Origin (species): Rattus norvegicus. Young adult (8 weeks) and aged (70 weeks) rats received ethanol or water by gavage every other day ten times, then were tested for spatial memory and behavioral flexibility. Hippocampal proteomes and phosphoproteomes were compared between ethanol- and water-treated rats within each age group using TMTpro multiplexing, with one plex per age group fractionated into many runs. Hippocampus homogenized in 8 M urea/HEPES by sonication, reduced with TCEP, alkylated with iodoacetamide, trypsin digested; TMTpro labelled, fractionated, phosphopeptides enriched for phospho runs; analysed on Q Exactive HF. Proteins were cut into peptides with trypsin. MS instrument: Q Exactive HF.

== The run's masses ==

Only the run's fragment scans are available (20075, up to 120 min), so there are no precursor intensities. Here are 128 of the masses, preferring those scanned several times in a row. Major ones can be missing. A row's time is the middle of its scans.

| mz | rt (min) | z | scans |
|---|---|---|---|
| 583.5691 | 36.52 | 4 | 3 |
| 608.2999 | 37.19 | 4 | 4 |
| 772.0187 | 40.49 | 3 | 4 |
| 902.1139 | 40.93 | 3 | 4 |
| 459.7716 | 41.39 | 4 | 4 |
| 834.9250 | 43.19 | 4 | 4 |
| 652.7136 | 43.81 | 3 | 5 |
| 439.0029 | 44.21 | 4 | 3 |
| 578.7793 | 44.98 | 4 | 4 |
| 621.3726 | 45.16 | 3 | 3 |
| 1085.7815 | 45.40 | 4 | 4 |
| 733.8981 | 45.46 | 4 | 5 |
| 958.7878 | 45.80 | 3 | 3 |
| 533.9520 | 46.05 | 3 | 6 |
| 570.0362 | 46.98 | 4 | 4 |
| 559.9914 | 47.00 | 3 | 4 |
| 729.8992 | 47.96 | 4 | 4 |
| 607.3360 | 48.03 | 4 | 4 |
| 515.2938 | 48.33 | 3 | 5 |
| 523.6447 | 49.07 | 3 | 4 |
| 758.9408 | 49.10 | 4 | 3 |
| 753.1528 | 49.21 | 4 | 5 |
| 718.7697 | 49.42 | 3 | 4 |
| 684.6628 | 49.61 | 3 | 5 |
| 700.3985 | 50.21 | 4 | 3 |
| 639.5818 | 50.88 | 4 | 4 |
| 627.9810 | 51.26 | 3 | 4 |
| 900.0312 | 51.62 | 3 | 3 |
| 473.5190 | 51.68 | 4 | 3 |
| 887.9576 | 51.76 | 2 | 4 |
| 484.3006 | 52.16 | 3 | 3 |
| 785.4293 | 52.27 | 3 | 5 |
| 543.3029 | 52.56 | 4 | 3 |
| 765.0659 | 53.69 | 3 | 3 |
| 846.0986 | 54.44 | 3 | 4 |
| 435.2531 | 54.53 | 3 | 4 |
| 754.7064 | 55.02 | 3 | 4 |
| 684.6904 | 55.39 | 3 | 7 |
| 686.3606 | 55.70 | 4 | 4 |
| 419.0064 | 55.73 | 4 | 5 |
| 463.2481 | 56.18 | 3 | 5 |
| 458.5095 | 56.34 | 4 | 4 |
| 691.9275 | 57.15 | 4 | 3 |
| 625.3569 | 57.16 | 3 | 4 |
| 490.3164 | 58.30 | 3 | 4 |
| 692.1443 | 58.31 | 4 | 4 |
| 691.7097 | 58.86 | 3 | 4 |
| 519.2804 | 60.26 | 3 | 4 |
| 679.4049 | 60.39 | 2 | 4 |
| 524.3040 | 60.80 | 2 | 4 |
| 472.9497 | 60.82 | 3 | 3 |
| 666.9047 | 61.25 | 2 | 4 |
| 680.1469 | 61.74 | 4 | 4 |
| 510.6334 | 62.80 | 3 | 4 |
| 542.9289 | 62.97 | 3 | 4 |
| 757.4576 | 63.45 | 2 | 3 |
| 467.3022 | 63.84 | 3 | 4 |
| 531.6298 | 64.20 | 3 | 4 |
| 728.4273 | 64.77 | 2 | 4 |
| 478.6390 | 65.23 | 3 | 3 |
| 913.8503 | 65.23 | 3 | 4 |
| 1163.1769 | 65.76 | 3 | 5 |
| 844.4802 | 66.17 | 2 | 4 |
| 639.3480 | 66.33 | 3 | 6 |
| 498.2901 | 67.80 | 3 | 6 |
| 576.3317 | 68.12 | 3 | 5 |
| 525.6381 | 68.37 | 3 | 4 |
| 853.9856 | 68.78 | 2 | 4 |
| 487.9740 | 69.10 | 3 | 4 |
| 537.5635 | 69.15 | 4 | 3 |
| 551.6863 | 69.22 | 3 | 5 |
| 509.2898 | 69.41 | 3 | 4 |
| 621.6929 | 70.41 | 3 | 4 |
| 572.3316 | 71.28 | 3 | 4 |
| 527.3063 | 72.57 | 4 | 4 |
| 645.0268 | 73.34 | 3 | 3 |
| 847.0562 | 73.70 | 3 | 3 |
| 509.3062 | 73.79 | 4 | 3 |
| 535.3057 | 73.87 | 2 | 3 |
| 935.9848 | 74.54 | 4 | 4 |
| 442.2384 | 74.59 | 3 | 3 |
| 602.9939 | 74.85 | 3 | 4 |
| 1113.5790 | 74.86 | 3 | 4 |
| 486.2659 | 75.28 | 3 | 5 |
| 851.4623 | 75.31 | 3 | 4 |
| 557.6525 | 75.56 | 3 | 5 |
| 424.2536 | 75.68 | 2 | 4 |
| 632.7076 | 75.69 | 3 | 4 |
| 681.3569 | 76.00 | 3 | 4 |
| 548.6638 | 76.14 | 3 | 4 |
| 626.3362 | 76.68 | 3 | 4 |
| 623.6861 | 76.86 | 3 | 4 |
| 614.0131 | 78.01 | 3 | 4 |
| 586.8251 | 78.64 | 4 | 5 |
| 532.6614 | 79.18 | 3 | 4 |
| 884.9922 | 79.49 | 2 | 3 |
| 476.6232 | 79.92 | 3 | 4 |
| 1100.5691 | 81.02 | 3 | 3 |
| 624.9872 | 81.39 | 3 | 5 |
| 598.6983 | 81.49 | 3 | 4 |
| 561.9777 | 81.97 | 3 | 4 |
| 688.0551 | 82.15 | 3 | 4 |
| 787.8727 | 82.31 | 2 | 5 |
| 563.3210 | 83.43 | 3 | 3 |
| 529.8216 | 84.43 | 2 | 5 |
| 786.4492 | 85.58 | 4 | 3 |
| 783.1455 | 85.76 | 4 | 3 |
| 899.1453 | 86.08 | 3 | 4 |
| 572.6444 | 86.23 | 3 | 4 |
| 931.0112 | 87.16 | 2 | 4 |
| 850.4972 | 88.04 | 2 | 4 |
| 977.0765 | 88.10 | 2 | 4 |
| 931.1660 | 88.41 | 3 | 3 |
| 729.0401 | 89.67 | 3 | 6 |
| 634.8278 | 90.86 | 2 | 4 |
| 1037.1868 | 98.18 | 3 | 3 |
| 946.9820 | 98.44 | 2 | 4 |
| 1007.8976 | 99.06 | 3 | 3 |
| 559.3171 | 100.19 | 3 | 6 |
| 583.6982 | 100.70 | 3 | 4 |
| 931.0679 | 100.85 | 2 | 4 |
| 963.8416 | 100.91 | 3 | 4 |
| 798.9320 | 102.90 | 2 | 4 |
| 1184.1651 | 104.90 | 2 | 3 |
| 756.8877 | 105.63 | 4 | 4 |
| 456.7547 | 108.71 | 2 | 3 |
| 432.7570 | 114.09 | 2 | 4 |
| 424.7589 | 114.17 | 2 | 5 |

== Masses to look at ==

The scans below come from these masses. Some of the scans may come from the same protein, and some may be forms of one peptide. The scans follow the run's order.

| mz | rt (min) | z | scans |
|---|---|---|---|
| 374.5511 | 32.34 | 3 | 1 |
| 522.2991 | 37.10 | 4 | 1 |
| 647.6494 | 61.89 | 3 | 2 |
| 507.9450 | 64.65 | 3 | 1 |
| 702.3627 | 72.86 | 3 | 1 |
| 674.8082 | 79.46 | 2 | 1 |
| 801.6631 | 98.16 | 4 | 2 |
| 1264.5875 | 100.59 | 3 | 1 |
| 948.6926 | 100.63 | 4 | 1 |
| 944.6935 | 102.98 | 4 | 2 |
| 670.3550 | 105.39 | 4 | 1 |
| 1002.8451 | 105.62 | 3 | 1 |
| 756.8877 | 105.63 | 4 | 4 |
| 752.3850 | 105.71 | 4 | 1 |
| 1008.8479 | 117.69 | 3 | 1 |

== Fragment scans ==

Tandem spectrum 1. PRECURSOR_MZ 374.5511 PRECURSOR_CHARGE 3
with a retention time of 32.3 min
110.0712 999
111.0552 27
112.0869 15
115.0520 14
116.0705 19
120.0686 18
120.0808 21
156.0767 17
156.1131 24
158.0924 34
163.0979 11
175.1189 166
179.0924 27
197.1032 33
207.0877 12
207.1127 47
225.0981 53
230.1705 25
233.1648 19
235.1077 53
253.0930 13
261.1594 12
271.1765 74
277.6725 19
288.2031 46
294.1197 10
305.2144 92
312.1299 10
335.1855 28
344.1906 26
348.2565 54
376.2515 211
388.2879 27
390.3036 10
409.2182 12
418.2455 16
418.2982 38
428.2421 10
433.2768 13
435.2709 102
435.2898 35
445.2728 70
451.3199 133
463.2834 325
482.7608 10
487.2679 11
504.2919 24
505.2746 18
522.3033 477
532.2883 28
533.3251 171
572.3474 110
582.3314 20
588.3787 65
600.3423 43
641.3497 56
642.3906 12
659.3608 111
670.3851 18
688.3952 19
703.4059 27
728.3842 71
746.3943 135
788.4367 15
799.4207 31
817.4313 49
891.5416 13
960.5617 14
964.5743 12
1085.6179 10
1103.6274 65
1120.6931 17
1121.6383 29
Rank 1: (+304.21)-ASHSFLR, 99%
Labelled peaks:
- 175.1189: y1
- 288.2031: y2
- 435.2709: y3
- 522.3033: y4
- 659.3608: y5
- 746.3943: y6
- 376.2515: b1
- 463.2834: b2
- 600.3423: b3
- 344.1906: b4²⁺
- 158.0924: y1-NH3
- 271.1765: y2-NH3
- 418.2455: y3-NH3
- 504.2919: y4-H2O
- 505.2746: y4-NH3
- 641.3497: y5-H2O
- 728.3842: y6-H2O
- 445.2728: b2-H2O
- 582.3314: b3-H2O
- 335.1855: b4-H2O²⁺
- 348.2565: a1
- 435.2898: a2
- 572.3474: a3
- 1121.6383: prec
- 197.1032: int SH-CO
- 207.0877: int SH-H2O
- 207.1127: int SF-CO
- 225.0981: int SH
- 233.1648: int FL-CO
- 235.1077: int SF
- 261.1594: int FL
- 294.1197: int SHS-H2O
- 312.1299: int SHS
- 110.0712: imm. H
- 112.0869: imm. R-NH3
- 120.0808: imm. F
- 305.2144: tag ion

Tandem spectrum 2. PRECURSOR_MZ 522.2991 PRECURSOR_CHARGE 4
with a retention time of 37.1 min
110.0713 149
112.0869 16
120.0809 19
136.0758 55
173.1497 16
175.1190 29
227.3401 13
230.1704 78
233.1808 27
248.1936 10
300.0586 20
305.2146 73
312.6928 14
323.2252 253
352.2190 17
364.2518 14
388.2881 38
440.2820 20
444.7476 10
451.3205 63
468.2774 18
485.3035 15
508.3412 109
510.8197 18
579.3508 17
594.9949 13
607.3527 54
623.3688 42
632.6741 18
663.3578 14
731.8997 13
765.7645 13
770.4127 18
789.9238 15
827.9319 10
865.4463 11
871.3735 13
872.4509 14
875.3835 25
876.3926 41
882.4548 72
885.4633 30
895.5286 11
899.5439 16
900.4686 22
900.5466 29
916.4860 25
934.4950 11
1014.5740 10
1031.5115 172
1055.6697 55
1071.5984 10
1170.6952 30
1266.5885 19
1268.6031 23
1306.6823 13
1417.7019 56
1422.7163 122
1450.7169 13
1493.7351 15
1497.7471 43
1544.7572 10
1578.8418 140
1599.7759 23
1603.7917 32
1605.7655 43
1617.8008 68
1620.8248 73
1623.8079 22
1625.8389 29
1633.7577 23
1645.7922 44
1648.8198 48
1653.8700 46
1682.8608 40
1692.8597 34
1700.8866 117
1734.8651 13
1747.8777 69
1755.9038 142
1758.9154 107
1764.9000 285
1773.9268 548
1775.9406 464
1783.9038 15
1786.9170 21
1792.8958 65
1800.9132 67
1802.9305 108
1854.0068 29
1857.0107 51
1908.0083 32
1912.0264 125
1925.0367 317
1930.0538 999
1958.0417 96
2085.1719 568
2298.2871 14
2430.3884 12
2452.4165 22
Rank 1: (+304.21)-YRYEDK(+304.21)DGK(+304.21), 90%
Labelled peaks:
- 451.3205: y1
- 508.3412: y2
- 623.3688: y3
- 1055.6697: y4
- 1170.6952: y5
- 731.8997: y7²⁺
- 468.2774: b1
- 312.6928: b2²⁺
- 916.4860: b4
- 1031.5115: b5
- 1578.8418: b7
- 789.9238: b7²⁺
- 607.3527: b2-NH3
- 770.4127: b3-NH3
- 440.2820: a1
- 112.0869: imm. R-NH3
- 136.0758: imm. Y
- 305.2146: tag ion

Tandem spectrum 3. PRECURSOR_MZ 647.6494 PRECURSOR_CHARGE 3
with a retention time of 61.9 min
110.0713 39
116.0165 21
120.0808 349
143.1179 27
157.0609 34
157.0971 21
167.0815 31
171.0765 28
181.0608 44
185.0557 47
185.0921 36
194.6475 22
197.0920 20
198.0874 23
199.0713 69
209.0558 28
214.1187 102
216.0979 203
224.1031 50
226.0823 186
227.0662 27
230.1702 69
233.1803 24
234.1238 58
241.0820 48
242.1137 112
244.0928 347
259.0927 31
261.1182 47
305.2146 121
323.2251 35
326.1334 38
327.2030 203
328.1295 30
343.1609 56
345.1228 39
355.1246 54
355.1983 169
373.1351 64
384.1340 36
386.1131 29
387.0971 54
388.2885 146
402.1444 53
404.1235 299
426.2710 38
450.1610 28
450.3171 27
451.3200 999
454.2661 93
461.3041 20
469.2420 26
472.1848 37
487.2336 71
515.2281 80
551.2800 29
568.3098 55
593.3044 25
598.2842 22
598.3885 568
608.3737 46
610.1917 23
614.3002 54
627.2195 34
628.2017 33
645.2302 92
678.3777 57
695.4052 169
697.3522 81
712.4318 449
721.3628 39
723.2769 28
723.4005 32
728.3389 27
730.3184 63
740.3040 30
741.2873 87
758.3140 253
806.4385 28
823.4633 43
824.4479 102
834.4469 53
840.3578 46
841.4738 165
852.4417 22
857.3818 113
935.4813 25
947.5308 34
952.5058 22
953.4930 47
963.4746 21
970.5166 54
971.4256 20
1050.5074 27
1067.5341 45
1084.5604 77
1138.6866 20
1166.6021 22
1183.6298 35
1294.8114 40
Rank 1: NEC(+57.02)PSGIVNEENFK(+304.21), 99%
Labelled peaks:
- 451.3200: y1
- 598.3885: y2
- 712.4318: y3
- 841.4738: y4
- 970.5166: y5
- 1084.5604: y6
- 1183.6298: y7
- 244.0928: b2
- 404.1235: b3
- 645.2302: b6
- 758.3140: b7
- 857.3818: b8
- 971.4256: b9
- 695.4052: y3-NH3
- 823.4633: y4-H2O
- 824.4479: y4-NH3
- 952.5058: y5-H2O
- 953.4930: y5-NH3
- 1067.5341: y6-NH3
- 1166.6021: y7-NH3
- 226.0823: b2-H2O
- 227.0662: b2-NH3
- 386.1131: b3-H2O
- 387.0971: b3-NH3
- 627.2195: b6-H2O
- 628.2017: b6-NH3
- 740.3040: b7-H2O
- 741.2873: b7-NH3
- 840.3578: b8-NH3
- 216.0979: a2
- 730.3184: a7
- 157.0971: int PS-CO
- 167.0815: int PS-H2O
- 185.0921: int PS
- 214.1187: int VN
- 224.1031: int PSG-H2O
- 241.0820: int EE-H2O
- 242.1137: int PSG
- 259.0927: int EE
- 327.2030: int IVN
- 343.1609: int VNE
- 345.1228: int C(+57.02)PS
- 355.1246: int NEE-H2O
- 355.1983: int PSGI
- 373.1351: int NEE
- 402.1444: int C(+57.02)PSG
- 454.2661: int PSGIV
- 568.3098: int PSGIVN
- 120.0808: imm. F
- 305.2146: tag ion

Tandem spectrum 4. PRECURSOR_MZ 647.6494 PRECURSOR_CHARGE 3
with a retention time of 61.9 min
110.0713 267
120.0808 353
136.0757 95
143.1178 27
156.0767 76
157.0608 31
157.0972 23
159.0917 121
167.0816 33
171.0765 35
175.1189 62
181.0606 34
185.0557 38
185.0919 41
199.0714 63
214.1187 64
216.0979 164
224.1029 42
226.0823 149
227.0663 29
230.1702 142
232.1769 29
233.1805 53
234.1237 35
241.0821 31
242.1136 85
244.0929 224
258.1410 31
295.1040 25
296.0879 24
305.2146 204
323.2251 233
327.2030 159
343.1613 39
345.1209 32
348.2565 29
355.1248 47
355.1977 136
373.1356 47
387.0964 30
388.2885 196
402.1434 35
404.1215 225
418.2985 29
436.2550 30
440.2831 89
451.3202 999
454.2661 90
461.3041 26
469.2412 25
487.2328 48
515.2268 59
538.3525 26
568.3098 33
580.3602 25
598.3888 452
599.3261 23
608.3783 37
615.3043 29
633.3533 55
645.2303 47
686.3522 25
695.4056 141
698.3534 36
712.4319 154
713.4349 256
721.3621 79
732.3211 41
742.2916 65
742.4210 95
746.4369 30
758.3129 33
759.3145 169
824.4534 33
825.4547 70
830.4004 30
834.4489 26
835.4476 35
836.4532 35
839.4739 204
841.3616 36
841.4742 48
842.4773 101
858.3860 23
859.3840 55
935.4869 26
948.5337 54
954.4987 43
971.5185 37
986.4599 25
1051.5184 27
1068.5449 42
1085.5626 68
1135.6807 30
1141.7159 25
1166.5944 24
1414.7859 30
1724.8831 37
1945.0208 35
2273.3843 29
The same precursor as scan 3 and at about the same time. The peaks in common include scan 3's b2, b3, b6, b7, y1, y2, y3 and y4.
Rank 1: NEC(+57.02)PSGIVNEENFK(+304.21), 99%
Labelled peaks:
- 451.3202: y1
- 598.3888: y2
- 712.4319: y3
- 841.4742: y4
- 244.0929: b2
- 404.1215: b3
- 645.2303: b6
- 758.3129: b7
- 695.4056: y3-NH3
- 824.4534: y4-NH3
- 1166.5944: y7-NH3
- 226.0823: b2-H2O
- 227.0663: b2-NH3
- 387.0964: b3-NH3
- 216.0979: a2
- 224.1029: int PSG-H2O
- 242.1136: int PSG
- 327.2030: int IVN
- 343.1613: int VNE
- 345.1209: int C(+57.02)PS
- 355.1248: int NEE-H2O
- 355.1977: int PSGI
- 373.1356: int NEE
- 402.1434: int C(+57.02)PSG
- 454.2661: int PSGIV
- 568.3098: int PSGIVN
- 120.0808: imm. F
- 305.2146: tag ion

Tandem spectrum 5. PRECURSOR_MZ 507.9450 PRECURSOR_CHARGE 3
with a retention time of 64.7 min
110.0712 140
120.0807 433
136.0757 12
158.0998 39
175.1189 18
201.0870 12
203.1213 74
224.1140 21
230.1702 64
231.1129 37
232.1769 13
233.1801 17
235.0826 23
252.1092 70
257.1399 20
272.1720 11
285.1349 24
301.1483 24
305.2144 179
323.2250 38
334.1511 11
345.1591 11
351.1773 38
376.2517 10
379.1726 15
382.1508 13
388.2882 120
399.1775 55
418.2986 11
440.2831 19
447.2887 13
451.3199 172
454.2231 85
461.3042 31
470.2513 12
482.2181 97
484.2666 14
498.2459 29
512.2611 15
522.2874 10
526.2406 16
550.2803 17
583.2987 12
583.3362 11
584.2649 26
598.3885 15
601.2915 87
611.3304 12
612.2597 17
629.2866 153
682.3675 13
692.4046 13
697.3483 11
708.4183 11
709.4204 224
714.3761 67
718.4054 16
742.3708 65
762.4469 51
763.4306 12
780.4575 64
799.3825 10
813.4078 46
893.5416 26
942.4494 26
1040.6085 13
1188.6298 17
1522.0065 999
Rank 1: unknown

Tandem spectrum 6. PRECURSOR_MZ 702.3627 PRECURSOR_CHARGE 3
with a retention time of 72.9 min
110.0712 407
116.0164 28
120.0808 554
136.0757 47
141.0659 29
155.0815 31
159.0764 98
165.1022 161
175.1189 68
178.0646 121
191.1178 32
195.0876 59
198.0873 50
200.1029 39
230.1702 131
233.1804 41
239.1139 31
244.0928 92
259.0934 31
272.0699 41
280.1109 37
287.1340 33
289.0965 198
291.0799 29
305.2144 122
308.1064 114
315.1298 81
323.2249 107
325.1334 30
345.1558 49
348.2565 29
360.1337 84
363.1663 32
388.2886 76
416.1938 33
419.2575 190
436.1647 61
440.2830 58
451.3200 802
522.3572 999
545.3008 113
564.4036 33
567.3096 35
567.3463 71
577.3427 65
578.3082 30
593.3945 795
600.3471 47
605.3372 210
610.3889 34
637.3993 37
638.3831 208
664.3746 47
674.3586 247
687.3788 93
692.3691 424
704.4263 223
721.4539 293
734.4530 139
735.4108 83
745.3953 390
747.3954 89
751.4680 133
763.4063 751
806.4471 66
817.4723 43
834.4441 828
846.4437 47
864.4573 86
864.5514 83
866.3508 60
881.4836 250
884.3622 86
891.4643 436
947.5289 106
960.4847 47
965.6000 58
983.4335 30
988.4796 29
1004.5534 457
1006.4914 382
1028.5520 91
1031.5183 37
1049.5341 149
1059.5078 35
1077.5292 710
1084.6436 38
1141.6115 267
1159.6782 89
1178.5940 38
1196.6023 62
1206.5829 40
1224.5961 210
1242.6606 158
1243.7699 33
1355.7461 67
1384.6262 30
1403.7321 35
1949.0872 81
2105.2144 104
Rank 1: (+304.21)-NWSAAGN(+0.98)AFC(+57.02)QAAK(+304.21), 99%
Labelled peaks:
- 451.3200: y1
- 522.3572: y2
- 593.3945: y3
- 721.4539: y4
- 881.4836: y5
- 1028.5520: y6
- 419.2575: b1
- 605.3372: b2
- 692.3691: b3
- 763.4063: b4
- 834.4441: b5
- 891.4643: b6
- 1006.4914: b7
- 1077.5292: b8
- 1224.5961: b9
- 1384.6262: b10
- 704.4263: y4-NH3
- 864.4573: y5-NH3
- 674.3586: b3-H2O
- 745.3953: b4-H2O
- 988.4796: b7-H2O
- 1206.5829: b9-H2O
- 577.3427: a2
- 664.3746: a3
- 735.4108: a4
- 806.4471: a5
- 1049.5341: a8
- 1196.6023: a9
- 141.0659: int SA-H2O
- 159.0764: int SA
- 200.1029: int QA
- 244.0928: int AGN(+0.98)
- 280.1109: int FC(+57.02)-CO
- 287.1340: int SAAG
- 289.0965: int C(+57.02)Q
- 308.1064: int FC(+57.02)
- 315.1298: int AAGN(+0.98)
- 345.1558: int WSA
- 360.1337: int C(+57.02)QA
- 416.1938: int WSAA
- 436.1647: int FC(+57.02)Q
- 120.0808: imm. F
- 305.2144: tag ion

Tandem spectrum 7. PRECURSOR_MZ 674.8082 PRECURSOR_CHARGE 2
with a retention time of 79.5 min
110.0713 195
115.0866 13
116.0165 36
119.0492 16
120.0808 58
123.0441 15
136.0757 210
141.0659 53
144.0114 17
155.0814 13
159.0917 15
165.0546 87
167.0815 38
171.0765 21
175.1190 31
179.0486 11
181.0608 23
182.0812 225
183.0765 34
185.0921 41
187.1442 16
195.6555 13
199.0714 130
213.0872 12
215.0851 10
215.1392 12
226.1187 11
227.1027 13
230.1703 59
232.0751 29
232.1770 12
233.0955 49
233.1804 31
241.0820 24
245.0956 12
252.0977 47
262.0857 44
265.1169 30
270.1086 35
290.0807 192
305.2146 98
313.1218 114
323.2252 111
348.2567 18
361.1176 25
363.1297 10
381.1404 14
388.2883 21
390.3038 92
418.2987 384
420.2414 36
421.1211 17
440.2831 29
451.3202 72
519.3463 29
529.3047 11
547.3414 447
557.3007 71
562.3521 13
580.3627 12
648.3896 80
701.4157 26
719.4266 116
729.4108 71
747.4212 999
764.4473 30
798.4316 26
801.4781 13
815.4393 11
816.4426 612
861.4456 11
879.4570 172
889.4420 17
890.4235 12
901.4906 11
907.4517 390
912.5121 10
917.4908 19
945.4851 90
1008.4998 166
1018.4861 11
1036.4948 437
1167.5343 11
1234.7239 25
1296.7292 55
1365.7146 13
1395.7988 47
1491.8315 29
Rank 1: (+304.21)-IEEAC(+57.02)EMY, 99%
Labelled peaks:
- 182.0812: y1
- 313.1218: y2
- 418.2987: b1
- 547.3414: b2
- 747.4212: b4
- 907.4517: b5
- 1036.4948: b6
- 1167.5343: b7
- 729.4108: b4-H2O
- 889.4420: b5-H2O
- 1018.4861: b6-H2O
- 390.3038: a1
- 519.3463: a2
- 648.3896: a3
- 719.4266: a4
- 879.4570: a5
- 1008.4998: a6
- 232.0751: int AC(+57.02)
- 262.0857: int C(+57.02)E-CO
- 290.0807: int C(+57.02)E
- 361.1176: int EAC(+57.02)
- 421.1211: int C(+57.02)EM
- 136.0757: imm. Y
- 305.2146: tag ion

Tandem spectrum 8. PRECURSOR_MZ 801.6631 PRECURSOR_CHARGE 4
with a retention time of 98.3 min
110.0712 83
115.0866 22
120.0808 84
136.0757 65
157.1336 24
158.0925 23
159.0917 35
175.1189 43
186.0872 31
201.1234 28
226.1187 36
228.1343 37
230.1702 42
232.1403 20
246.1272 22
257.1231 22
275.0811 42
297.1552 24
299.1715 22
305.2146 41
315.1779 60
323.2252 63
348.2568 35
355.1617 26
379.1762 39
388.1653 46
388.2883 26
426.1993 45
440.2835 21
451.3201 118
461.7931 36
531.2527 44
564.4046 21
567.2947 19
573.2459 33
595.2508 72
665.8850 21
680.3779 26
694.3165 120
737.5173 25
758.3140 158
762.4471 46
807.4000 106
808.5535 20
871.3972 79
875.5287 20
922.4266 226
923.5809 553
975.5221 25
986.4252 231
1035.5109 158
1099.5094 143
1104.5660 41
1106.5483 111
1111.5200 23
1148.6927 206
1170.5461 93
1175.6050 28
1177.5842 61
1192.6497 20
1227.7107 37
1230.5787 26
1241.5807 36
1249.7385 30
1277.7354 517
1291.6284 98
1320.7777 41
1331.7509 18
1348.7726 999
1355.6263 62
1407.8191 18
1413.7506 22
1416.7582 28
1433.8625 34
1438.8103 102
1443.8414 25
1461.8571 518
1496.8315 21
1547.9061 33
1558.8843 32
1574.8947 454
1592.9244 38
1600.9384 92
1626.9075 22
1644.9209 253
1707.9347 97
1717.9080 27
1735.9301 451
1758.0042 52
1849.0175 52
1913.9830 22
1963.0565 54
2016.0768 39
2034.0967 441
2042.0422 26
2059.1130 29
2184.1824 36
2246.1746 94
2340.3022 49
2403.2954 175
Rank 1: (+304.21)-K(+304.21)ADPQEAINC(+57.02)LNAAIDIYTDM(+15.99)GR, 99%
Labelled peaks:
- 175.1189: y1
- 232.1403: y2
- 379.1762: y3
- 595.2508: y5
- 758.3140: y6
- 871.3972: y7
- 986.4252: y8
- 1099.5094: y9
- 1170.5461: y10
- 1241.5807: y11
- 1355.6263: y12
- 737.5173: b1
- 808.5535: b2
- 923.5809: b3
- 1148.6927: b5
- 1277.7354: b6
- 1348.7726: b7
- 1461.8571: b8
- 1735.9301: b10
- 1849.0175: b11
- 1963.0565: b12
- 2034.0967: b13
- 158.0925: y1-NH3
- 315.1779: y3-CH4SO
- 531.2527: y5-CH4SO
- 694.3165: y6-CH4SO
- 807.4000: y7-CH4SO
- 922.4266: y8-CH4SO
- 1035.5109: y9-CH4SO
- 1106.5483: y10-CH4SO
- 1177.5842: y11-CH4SO
- 1291.6284: y12-CH4SO
- 1331.7509: b7-NH3
- 665.8850: b7-H2O²⁺
- 1443.8414: b8-H2O
- 1558.8843: b9-NH3
- 1717.9080: b10-H2O
- 2016.0768: b13-H2O
- 1249.7385: a6
- 1320.7777: a7
- 1433.8625: a8
- 1707.9347: a10
- 186.0872: int NA
- 226.1187: int PQ
- 228.1343: int IN
- 257.1231: int NAA
- 275.0811: int NC(+57.02)
- 299.1715: int AIN
- 355.1617: int PQE
- 388.1653: int INC(+57.02)
- 426.1993: int PQEA
- 136.0757: imm. Y
- 305.2146: tag ion

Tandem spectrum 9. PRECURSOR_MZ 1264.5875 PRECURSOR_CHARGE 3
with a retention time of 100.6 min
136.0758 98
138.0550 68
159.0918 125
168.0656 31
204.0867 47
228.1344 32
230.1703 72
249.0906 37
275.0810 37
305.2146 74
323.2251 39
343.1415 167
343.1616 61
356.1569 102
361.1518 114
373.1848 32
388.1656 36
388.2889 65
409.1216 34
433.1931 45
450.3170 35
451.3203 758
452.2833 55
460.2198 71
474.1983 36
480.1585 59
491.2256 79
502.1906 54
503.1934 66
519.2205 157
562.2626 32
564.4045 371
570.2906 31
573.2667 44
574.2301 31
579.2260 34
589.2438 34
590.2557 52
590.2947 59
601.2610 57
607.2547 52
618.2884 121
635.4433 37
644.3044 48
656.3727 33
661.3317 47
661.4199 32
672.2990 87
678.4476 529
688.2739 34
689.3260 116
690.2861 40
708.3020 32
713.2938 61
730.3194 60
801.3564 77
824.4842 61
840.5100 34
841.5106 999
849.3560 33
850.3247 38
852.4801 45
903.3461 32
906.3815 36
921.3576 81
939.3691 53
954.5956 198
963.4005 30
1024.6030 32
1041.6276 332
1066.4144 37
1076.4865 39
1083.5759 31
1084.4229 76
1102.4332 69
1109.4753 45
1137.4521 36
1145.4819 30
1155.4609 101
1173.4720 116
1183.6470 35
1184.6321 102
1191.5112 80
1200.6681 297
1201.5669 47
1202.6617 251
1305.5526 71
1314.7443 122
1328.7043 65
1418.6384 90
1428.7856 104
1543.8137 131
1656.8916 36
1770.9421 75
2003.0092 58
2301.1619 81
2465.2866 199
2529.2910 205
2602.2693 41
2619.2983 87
Rank 1: SSWVM(+15.99)TC(+57.02)AYAPSGNYVAC(+57.02)GGLDNIC(+57.02)SIYNLK(+304.21), 99%
Labelled peaks:
- 451.3203: y1
- 564.4045: y2
- 678.4476: y3
- 841.5106: y4
- 954.5956: y5
- 1041.6276: y6
- 1314.7443: y8
- 1428.7856: y9
- 1543.8137: y10
- 1656.8916: y11
- 1770.9421: y13
- 2619.2983: y21
- 361.1518: b3
- 460.2198: b4
- 607.2547: b5
- 708.3020: b6
- 939.3691: b8
- 1102.4332: b9
- 1173.4720: b10
- 661.4199: y3-NH3
- 824.4842: y4-NH3
- 1024.6030: y6-NH3
- 1183.6470: y7-H2O
- 1184.6321: y7-NH3
- 2602.2693: y21-NH3
- 343.1415: b3-H2O
- 589.2438: b5-H2O
- 644.3044: b6-CH4SO
- 690.2861: b6-H2O
- 850.3247: b7-H2O
- 921.3576: b8-H2O
- 1084.4229: b9-H2O
- 1109.4753: b10-CH4SO
- 1155.4609: b10-H2O
- 1145.4819: a10
- 228.1344: int NI
- 249.0906: int M(+15.99)T
- 275.0810: int C(+57.02)GG
- 343.1616: int LDN
- 356.1569: int PSGN
- 373.1848: int SWV
- 388.1656: int NIC(+57.02)
- 409.1216: int M(+15.99)TC(+57.02)
- 433.1931: int WVM(+15.99)
- 480.1585: int M(+15.99)TC(+57.02)A
- 503.1934: int DNIC(+57.02)
- 519.2205: int PSGNY
- 618.2884: int PSGNYV
- 136.0758: imm. Y
- 159.0918: imm. W
- 305.2146: tag ion

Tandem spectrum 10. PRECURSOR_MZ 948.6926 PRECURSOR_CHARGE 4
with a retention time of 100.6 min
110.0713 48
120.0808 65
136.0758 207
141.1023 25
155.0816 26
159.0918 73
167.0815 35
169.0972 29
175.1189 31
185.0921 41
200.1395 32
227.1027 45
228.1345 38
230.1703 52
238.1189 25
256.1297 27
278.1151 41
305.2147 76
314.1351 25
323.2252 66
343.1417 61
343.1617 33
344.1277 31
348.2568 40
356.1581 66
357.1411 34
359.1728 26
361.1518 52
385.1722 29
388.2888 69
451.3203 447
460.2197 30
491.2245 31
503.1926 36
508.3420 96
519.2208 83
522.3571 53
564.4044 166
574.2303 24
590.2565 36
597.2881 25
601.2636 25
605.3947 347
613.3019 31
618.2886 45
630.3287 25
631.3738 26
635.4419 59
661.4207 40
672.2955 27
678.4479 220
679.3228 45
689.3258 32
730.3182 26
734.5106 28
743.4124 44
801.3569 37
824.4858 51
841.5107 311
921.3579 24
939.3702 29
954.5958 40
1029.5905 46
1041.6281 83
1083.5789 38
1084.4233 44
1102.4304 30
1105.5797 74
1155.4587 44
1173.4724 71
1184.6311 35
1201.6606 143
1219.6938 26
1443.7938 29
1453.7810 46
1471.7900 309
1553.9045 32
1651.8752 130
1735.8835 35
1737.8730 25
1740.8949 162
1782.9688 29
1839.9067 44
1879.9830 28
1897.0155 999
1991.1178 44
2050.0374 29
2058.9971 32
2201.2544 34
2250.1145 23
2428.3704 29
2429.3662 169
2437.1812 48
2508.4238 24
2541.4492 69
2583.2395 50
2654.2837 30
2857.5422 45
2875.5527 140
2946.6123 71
The same neutral mass as scan 9, in a different charge state and at about the same time. The peaks in common include that scan's b9, b10, y1, y2, y3, y4, y5 and y6.
Rank 1: SSWVM(+15.99)TC(+57.02)AYAPSGNYVAC(+57.02)GGLDNIC(+57.02)SIYNLK(+304.21), 90%
Labelled peaks:
- 451.3203: y1
- 564.4044: y2
- 678.4479: y3
- 841.5107: y4
- 954.5958: y5
- 1041.6281: y6
- 1201.6606: y7
- 361.1518: b3
- 460.2197: b4
- 939.3702: b8
- 1102.4304: b9
- 1173.4724: b10
- 661.4207: y3-NH3
- 824.4858: y4-NH3
- 1184.6311: y7-NH3
- 343.1417: b3-H2O
- 921.3579: b8-H2O
- 1084.4233: b9-H2O
- 1155.4587: b10-H2O
- 228.1345: int GGL
- 238.1189: int APS-H2O
- 256.1297: int APS
- 343.1617: int LDN
- 356.1581: int PSGN
- 503.1926: int DNIC(+57.02)
- 519.2208: int PSGNY
- 618.2886: int PSGNYV
- 136.0758: imm. Y
- 159.0918: imm. W
- 305.2147: tag ion

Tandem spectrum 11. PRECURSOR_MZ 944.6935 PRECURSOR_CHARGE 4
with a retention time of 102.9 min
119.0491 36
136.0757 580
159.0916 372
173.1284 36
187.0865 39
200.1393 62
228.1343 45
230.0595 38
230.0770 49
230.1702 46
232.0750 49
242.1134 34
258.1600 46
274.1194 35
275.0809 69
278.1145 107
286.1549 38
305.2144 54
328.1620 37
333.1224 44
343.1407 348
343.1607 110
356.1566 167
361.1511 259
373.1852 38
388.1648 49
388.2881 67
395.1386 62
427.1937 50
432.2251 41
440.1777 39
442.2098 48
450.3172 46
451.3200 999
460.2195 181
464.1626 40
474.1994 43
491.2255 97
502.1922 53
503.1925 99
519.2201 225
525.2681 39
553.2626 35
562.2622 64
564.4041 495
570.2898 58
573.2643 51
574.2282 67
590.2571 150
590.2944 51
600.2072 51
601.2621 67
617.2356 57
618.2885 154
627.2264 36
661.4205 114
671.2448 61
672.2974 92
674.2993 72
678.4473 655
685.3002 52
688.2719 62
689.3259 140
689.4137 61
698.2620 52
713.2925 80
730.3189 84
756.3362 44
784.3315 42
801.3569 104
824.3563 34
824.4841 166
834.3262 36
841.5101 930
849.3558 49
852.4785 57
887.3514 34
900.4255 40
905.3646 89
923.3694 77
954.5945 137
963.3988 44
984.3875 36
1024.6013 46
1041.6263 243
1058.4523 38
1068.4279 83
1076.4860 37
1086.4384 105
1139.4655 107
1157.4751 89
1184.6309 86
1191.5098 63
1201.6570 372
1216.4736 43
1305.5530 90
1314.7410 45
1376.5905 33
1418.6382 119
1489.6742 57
Relative to scan 9, the neutral mass is about 16.00 Da lighter. Recurring here: that scan's b4, y1, y2, y3, y4, y5, y6 and y8. Shifted by that mass: that scan's b8 to 923.3694, b9 to 1086.4384, b10 to 1157.4751.
Rank 1: SSWVMTC(+57.02)AYAPSGNYVAC(+57.02)GGLDNIC(+57.02)SIYNLK(+304.21), 90%
Labelled peaks:
- 451.3200: y1
- 564.4041: y2
- 678.4473: y3
- 841.5101: y4
- 954.5945: y5
- 1041.6263: y6
- 1201.6570: y7
- 1314.7410: y8
- 361.1511: b3
- 460.2195: b4
- 923.3694: b8
- 1086.4384: b9
- 1157.4751: b10
- 661.4205: y3-NH3
- 824.4841: y4-NH3
- 1024.6013: y6-NH3
- 1184.6309: y7-NH3
- 343.1407: b3-H2O
- 442.2098: b4-H2O
- 674.2993: b6-H2O
- 834.3262: b7-H2O
- 905.3646: b8-H2O
- 1068.4279: b9-H2O
- 1139.4655: b10-H2O
- 432.2251: a4
- 200.1393: int NI-CO
- 228.1343: int NI
- 230.0770: int DN
- 232.0750: int C(+57.02)A
- 242.1134: int PSG
- 258.1600: int WV-CO
- 274.1194: int SW
- 275.0809: int C(+57.02)GG
- 278.1145: int NY
- 286.1549: int WV
- 333.1224: int TC(+57.02)A
- 343.1607: int LDN
- 356.1566: int PSGN
- 373.1852: int SWV
- 388.1648: int NIC(+57.02)
- 395.1386: int C(+57.02)AY
- 464.1626: int MTC(+57.02)A
- 503.1925: int DNIC(+57.02)
- 519.2201: int PSGNY
- 618.2885: int PSGNYV
- 136.0757: imm. Y
- 159.0916: imm. W
- 305.2144: tag ion

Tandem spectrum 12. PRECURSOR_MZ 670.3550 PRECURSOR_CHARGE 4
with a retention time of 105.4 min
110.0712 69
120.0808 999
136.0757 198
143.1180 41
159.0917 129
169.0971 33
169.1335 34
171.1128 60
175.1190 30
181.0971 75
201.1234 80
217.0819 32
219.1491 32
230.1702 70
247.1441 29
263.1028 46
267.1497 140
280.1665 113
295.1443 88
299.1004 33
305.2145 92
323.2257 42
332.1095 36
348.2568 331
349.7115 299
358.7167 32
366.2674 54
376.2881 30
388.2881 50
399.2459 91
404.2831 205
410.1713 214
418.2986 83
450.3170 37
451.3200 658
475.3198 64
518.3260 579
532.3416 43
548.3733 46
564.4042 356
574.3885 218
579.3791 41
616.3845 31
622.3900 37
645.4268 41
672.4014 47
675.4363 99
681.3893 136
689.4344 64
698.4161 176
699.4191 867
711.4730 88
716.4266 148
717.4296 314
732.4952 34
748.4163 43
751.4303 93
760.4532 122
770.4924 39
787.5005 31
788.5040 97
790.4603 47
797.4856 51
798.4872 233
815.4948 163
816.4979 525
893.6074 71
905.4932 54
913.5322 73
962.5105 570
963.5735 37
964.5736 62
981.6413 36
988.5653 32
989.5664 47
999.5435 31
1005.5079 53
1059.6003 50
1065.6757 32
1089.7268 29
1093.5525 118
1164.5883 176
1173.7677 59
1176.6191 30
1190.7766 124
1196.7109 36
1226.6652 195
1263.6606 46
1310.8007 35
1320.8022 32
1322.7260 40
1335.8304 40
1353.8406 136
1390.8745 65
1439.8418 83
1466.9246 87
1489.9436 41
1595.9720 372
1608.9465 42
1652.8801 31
Rank 1: (+304.21)-LGVTDDGMAVATGSWDSFLK(+304.21), 99%
Labelled peaks:
- 451.3200: y1
- 564.4042: y2
- 711.4730: y3
- 913.5322: y5
- 418.2986: b1
- 475.3198: b2
- 574.3885: b3
- 675.4363: b4
- 790.4603: b5
- 905.4932: b6
- 962.5105: b7
- 1093.5525: b8
- 1164.5883: b9
- 1263.6606: b10
- 332.1095: int TDD
- 120.0808: imm. F
- 159.0917: imm. W
- 305.2145: tag ion

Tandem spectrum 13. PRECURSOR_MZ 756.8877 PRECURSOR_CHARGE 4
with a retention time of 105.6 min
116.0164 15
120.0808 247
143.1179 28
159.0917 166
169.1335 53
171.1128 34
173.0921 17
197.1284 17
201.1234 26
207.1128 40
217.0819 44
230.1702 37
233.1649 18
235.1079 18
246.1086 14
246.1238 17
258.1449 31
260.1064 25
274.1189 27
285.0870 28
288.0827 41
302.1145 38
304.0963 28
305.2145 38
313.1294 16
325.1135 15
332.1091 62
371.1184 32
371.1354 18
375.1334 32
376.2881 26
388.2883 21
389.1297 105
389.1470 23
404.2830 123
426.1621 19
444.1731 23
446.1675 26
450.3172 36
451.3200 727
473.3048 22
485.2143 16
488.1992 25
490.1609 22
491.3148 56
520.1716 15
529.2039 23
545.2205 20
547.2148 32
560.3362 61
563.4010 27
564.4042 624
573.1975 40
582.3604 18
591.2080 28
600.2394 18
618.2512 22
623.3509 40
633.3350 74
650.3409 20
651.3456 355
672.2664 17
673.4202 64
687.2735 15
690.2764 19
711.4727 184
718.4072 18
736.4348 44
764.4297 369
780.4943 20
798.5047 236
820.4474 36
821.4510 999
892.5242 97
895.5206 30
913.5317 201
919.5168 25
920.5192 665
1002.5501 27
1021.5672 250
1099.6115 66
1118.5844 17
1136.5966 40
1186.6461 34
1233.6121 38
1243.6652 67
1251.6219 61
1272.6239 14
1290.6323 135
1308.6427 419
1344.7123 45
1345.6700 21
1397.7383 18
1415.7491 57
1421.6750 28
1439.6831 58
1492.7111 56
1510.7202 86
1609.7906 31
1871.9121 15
Relative to scan 12, this peptide measures about 346.13 Da heavier. Recurring here: scan 12's y1, y2, y3 and y5. Moved by the same mass: scan 12's b1 to 764.4297 (b4 here), b2 to 821.4510 (b5 here), b3 to 920.5192 (b6 here), b4 to 1021.5672 (b7 here), b5 to 1136.5966 (b8 here).
Rank 1: (+304.21)-VSC(+57.02)LGVTDDGMAVATGSWDSFLK(+304.21), 99%
Labelled peaks:
- 451.3200: y1
- 564.4042: y2
- 711.4727: y3
- 798.5047: y4
- 913.5317: y5
- 1099.6115: y6
- 1186.6461: y7
- 1243.6652: y8
- 1344.7123: y9
- 1415.7491: y10
- 404.2830: b1
- 491.3148: b2
- 651.3456: b3
- 764.4297: b4
- 821.4510: b5
- 920.5192: b6
- 1021.5672: b7
- 1136.5966: b8
- 1251.6219: b9
- 1308.6427: b10
- 1439.6831: b11
- 1510.7202: b12
- 1609.7906: b13
- 780.4943: y4-H2O
- 895.5206: y5-H2O
- 1397.7383: y10-H2O
- 1871.9121: y15-NH3
- 473.3048: b2-H2O
- 633.3350: b3-H2O
- 1118.5844: b8-H2O
- 1233.6121: b9-H2O
- 1290.6323: b10-H2O
- 1421.6750: b11-H2O
- 1492.7111: b12-H2O
- 376.2881: a1
- 623.3509: a3
- 736.4348: a4
- 892.5242: a6
- 143.1179: int LG-CO
- 171.1128: int LG
- 173.0921: int AT
- 201.1234: int VT
- 207.1128: int SF-CO
- 217.0819: int TD
- 235.1079: int SF
- 246.1086: int TGS
- 246.1238: int SW-CO
- 258.1449: int GVT
- 260.1064: int GMA
- 274.1189: int SW
- 288.0827: int DDG
- 302.1145: int WD
- 304.0963: int DGM
- 332.1091: int TDD
- 371.1354: int SWD-H2O
- 375.1334: int DGMA
- 389.1297: int TDDG
- 389.1470: int SWD
- 446.1675: int GSWD
- 120.0808: imm. F
- 159.0917: imm. W
- 305.2145: tag ion

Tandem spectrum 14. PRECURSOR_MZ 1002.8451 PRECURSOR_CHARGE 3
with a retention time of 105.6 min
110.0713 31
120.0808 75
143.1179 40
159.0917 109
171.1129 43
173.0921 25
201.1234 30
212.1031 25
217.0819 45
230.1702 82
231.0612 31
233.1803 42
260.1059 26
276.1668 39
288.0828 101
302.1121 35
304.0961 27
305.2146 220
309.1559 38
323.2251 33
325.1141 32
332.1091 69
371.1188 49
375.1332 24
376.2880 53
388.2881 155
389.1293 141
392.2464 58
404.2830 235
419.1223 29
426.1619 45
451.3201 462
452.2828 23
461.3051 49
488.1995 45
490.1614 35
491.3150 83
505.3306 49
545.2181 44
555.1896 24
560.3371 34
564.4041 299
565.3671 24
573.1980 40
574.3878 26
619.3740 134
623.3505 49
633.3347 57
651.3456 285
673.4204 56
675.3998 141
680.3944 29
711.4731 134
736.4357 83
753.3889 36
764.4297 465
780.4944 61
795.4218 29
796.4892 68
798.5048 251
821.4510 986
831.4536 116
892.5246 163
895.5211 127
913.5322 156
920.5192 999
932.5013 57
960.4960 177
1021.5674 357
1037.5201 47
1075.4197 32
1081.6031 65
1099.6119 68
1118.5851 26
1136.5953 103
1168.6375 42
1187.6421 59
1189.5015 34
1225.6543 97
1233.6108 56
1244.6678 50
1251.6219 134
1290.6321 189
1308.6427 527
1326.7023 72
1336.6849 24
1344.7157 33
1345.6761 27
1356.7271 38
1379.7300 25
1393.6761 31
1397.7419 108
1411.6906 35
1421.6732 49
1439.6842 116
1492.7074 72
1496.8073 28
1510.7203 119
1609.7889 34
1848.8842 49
Against scan 13, this peptide measures about 18.01 Da lighter. Shared peaks include that scan's b12, b13, y1, y2, y3, y4, y5 and y6. Shifted by that mass: that scan's y7 to 1168.6375, y8 to 1225.6543, y9 to 1326.7023, y10 to 1397.7419.
Rank 1: (+304.21)-VSC(+57.02)LGVTDDGMAVATGS(-18.01)WDSFLK(+304.21), 80%; or (+304.21)-VSC(+57.02)LGVTDDGMAVATGSWD(-18.01)SFLK(+304.21), 5%; or other, 15%
These differ only in where the modification sits.
Labelled peaks under the best match:
- 451.3201: y1
- 564.4041: y2
- 711.4731: y3
- 798.5048: y4
- 913.5322: y5
- 1099.6119: y6
- 1168.6375: y7
- 1225.6543: y8
- 1326.7023: y9
- 1397.7419: y10
- 1496.8073: y11
- 404.2830: b1
- 491.3150: b2
- 651.3456: b3
- 764.4297: b4
- 821.4510: b5
- 920.5192: b6
- 1021.5674: b7
- 1136.5953: b8
- 1251.6219: b9
- 1308.6427: b10
- 1439.6842: b11
- 1510.7203: b12
- 1609.7889: b13
- 780.4944: y4-H2O
- 895.5211: y5-H2O
- 1081.6031: y6-H2O
- 1379.7300: y10-H2O
- 633.3347: b3-H2O
- 1118.5851: b8-H2O
- 1233.6108: b9-H2O
- 1290.6321: b10-H2O
- 1421.6732: b11-H2O
- 1492.7074: b12-H2O
- 376.2880: a1
- 623.3505: a3
- 736.4357: a4
- 892.5246: a6
- 1411.6906: a11
- 143.1179: int LG-CO
- 171.1129: int LG
- 173.0921: int AT
- 201.1234: int VT
- 217.0819: int TD
- 231.0612: int DD
- 260.1059: int GMA
- 288.0828: int DDG
- 302.1121: int WD
- 304.0961: int DGM
- 332.1091: int TDD
- 375.1332: int DGMA
- 389.1293: int TDDG
- 419.1223: int DDGM
- 120.0808: imm. F
- 159.0917: imm. W
- 305.2146: tag ion

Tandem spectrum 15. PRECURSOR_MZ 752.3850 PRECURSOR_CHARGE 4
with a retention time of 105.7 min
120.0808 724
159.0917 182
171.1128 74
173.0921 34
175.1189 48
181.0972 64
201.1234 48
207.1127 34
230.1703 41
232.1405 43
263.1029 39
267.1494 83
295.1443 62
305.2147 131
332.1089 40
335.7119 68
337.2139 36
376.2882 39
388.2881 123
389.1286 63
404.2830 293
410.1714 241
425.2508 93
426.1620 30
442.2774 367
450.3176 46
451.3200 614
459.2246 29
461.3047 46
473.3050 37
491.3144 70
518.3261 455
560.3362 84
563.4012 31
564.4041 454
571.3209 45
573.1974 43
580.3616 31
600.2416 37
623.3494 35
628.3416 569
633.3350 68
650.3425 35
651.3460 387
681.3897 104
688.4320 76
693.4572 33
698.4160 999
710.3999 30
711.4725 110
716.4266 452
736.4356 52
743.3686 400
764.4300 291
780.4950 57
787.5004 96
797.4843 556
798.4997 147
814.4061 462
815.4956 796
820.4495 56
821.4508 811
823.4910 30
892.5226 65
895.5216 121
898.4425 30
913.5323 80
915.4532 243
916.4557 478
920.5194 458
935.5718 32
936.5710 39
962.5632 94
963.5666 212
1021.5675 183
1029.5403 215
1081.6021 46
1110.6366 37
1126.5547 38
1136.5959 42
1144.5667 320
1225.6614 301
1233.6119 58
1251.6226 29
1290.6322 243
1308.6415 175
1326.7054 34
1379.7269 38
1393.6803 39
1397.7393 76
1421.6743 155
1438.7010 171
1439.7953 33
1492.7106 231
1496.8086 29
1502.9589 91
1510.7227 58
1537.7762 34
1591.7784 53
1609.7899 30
Compared with scan 13, this peptide measures about 18.01 Da lighter. The peaks in common include scan 13's b9, b10, b12, b13, y1, y2, y3 and y4. Shifted by that mass: that scan's y5 to 895.5216, y6 to 1081.6021, y8 to 1225.6614, y9 to 1326.7054, y10 to 1397.7393.
Rank 1: (+304.21)-VSC(+57.02)LGVTDDGMAVATGSWD(-18.01)SFLK(+304.21), 50%; or (+304.21)-VSC(+57.02)LGVTDDGMAVATGS(-18.01)WDSFLK(+304.21), 25%; or (+304.21)-VSC(+57.02)LGVTDDGMAVATGSWDS(-18.01)FLK(+304.21), 10%; or other, 15%
These differ only in where the modification sits.
Labelled peaks under the best match:
- 451.3200: y1
- 564.4041: y2
- 711.4725: y3
- 798.4997: y4
- 895.5216: y5
- 1081.6021: y6
- 1225.6614: y8
- 1326.7054: y9
- 1397.7393: y10
- 1496.8086: y11
- 404.2830: b1
- 491.3144: b2
- 651.3460: b3
- 764.4300: b4
- 821.4508: b5
- 920.5194: b6
- 1021.5675: b7
- 1136.5959: b8
- 1251.6226: b9
- 1308.6415: b10
- 1510.7227: b12
- 1609.7899: b13
- 693.4572: y3-H2O
- 780.4950: y4-H2O
- 1379.7269: y10-H2O
- 473.3050: b2-H2O
- 633.3350: b3-H2O
- 1233.6119: b9-H2O
- 1290.6322: b10-H2O
- 1421.6743: b11-H2O
- 1492.7106: b12-H2O
- 1591.7784: b13-H2O
- 376.2882: a1
- 623.3494: a3
- 736.4356: a4
- 892.5226: a6
- 171.1128: int LG
- 173.0921: int AT
- 201.1234: int VT
- 332.1089: int TDD
- 389.1286: int TDDG
- 120.0808: imm. F
- 159.0917: imm. W
- 305.2147: tag ion

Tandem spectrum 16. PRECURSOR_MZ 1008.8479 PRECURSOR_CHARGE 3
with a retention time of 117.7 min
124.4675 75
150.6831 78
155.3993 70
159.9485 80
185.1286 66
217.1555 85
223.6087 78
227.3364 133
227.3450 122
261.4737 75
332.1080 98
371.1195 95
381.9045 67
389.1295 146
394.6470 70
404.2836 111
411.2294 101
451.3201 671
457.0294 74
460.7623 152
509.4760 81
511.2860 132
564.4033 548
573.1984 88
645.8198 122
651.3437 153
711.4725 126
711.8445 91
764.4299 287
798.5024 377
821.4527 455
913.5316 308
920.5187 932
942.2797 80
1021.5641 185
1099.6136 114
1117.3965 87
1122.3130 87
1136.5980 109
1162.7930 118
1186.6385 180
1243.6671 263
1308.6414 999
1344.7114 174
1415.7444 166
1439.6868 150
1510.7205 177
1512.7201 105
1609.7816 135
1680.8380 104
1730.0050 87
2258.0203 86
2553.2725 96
Same neutral mass as scan 13, at another charge, but 12 min later. Shared peaks include that scan's y3, y4, y5, y6, y7, y8, y9 and y10.
Rank 1: (+304.21)-VSC(+57.02)LGVTDDGMAVATGSWDSFLK(+304.21), 99%
Labelled peaks:
- 451.3201: y1
- 564.4033: y2
- 711.4725: y3
- 798.5024: y4
- 913.5316: y5
- 1099.6136: y6
- 1186.6385: y7
- 1243.6671: y8
- 1344.7114: y9
- 1415.7444: y10
- 404.2836: b1
- 651.3437: b3
- 764.4299: b4
- 821.4527: b5
- 920.5187: b6
- 1021.5641: b7
- 1136.5980: b8
- 1308.6414: b10
- 1439.6868: b11
- 1510.7205: b12
- 1609.7816: b13
- 1680.8380: b14
- 332.1080: int TDD
- 389.1295: int TDDG

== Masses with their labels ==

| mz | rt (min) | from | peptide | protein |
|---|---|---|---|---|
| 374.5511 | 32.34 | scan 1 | (+304.21)-ASHSFLR | Napb |
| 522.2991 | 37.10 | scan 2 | (+304.21)-YRYEDK(+304.21)DGK(+304.21) | Akr7a2 |
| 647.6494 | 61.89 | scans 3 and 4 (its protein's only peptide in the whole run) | NEC(+57.02)PSGIVNEENFK(+304.21) | Kcnip2 (rests on one peptide) |
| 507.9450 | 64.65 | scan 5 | unknown | - |
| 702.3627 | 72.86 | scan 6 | (+304.21)-NWSAAGN(+0.98)AFC(+57.02)QAAK(+304.21) | Napb |
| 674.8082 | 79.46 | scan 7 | (+304.21)-IEEAC(+57.02)EMY | Napb |
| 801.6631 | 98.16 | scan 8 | (+304.21)-K(+304.21)ADPQEAINC(+57.02)LNAAIDIYTDM(+15.99)GR | Napb |
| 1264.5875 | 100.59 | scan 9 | SSWVM(+15.99)TC(+57.02)AYAPSGNYVAC(+57.02)GGLDNIC(+57.02)SIYNLK(+304.21) | Gnb1 (or a close relative) |
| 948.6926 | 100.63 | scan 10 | SSWVM(+15.99)TC(+57.02)AYAPSGNYVAC(+57.02)GGLDNIC(+57.02)SIYNLK(+304.21) | Gnb1 (or a close relative) |
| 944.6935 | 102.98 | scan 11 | SSWVMTC(+57.02)AYAPSGNYVAC(+57.02)GGLDNIC(+57.02)SIYNLK(+304.21) | Gnb1 (or a close relative) |
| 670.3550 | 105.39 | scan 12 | (+304.21)-LGVTDDGMAVATGSWDSFLK(+304.21) | Gnb1 (or a close relative) |
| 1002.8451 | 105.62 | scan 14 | (+304.21)-VSC(+57.02)LGVTDDGMAVATGS(-18.01)WDSFLK(+304.21) (site uncertain) | Gnb1 (or a close relative) |
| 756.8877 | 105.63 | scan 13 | (+304.21)-VSC(+57.02)LGVTDDGMAVATGSWDSFLK(+304.21) | Gnb1 (or a close relative) |
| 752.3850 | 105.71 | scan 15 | (+304.21)-VSC(+57.02)LGVTDDGMAVATGSWD(-18.01)SFLK(+304.21) (site uncertain) | Gnb1 (or a close relative) |
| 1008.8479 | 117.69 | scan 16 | (+304.21)-VSC(+57.02)LGVTDDGMAVATGSWDSFLK(+304.21) | Gnb1 (or a close relative) |

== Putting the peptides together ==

- Scans 1, 6, 7 and 8: 4 peptides of Beta-soluble NSF attachment protein (Napb, P85969). These scans cover residues 23-29, 38-45, 57-70 and 94-116 of its 297 residues.
- Scans 9, 10, 11, 12, 13, 14, 15 and 16: 3 peptides of Guanine nucleotide-binding protein G(I)/G(S)/G(T) subunit beta-1 (Gnb1, P54311). These scans cover residues 97-127 and 315-337 of its 340 residues. Each could also come from a close relative.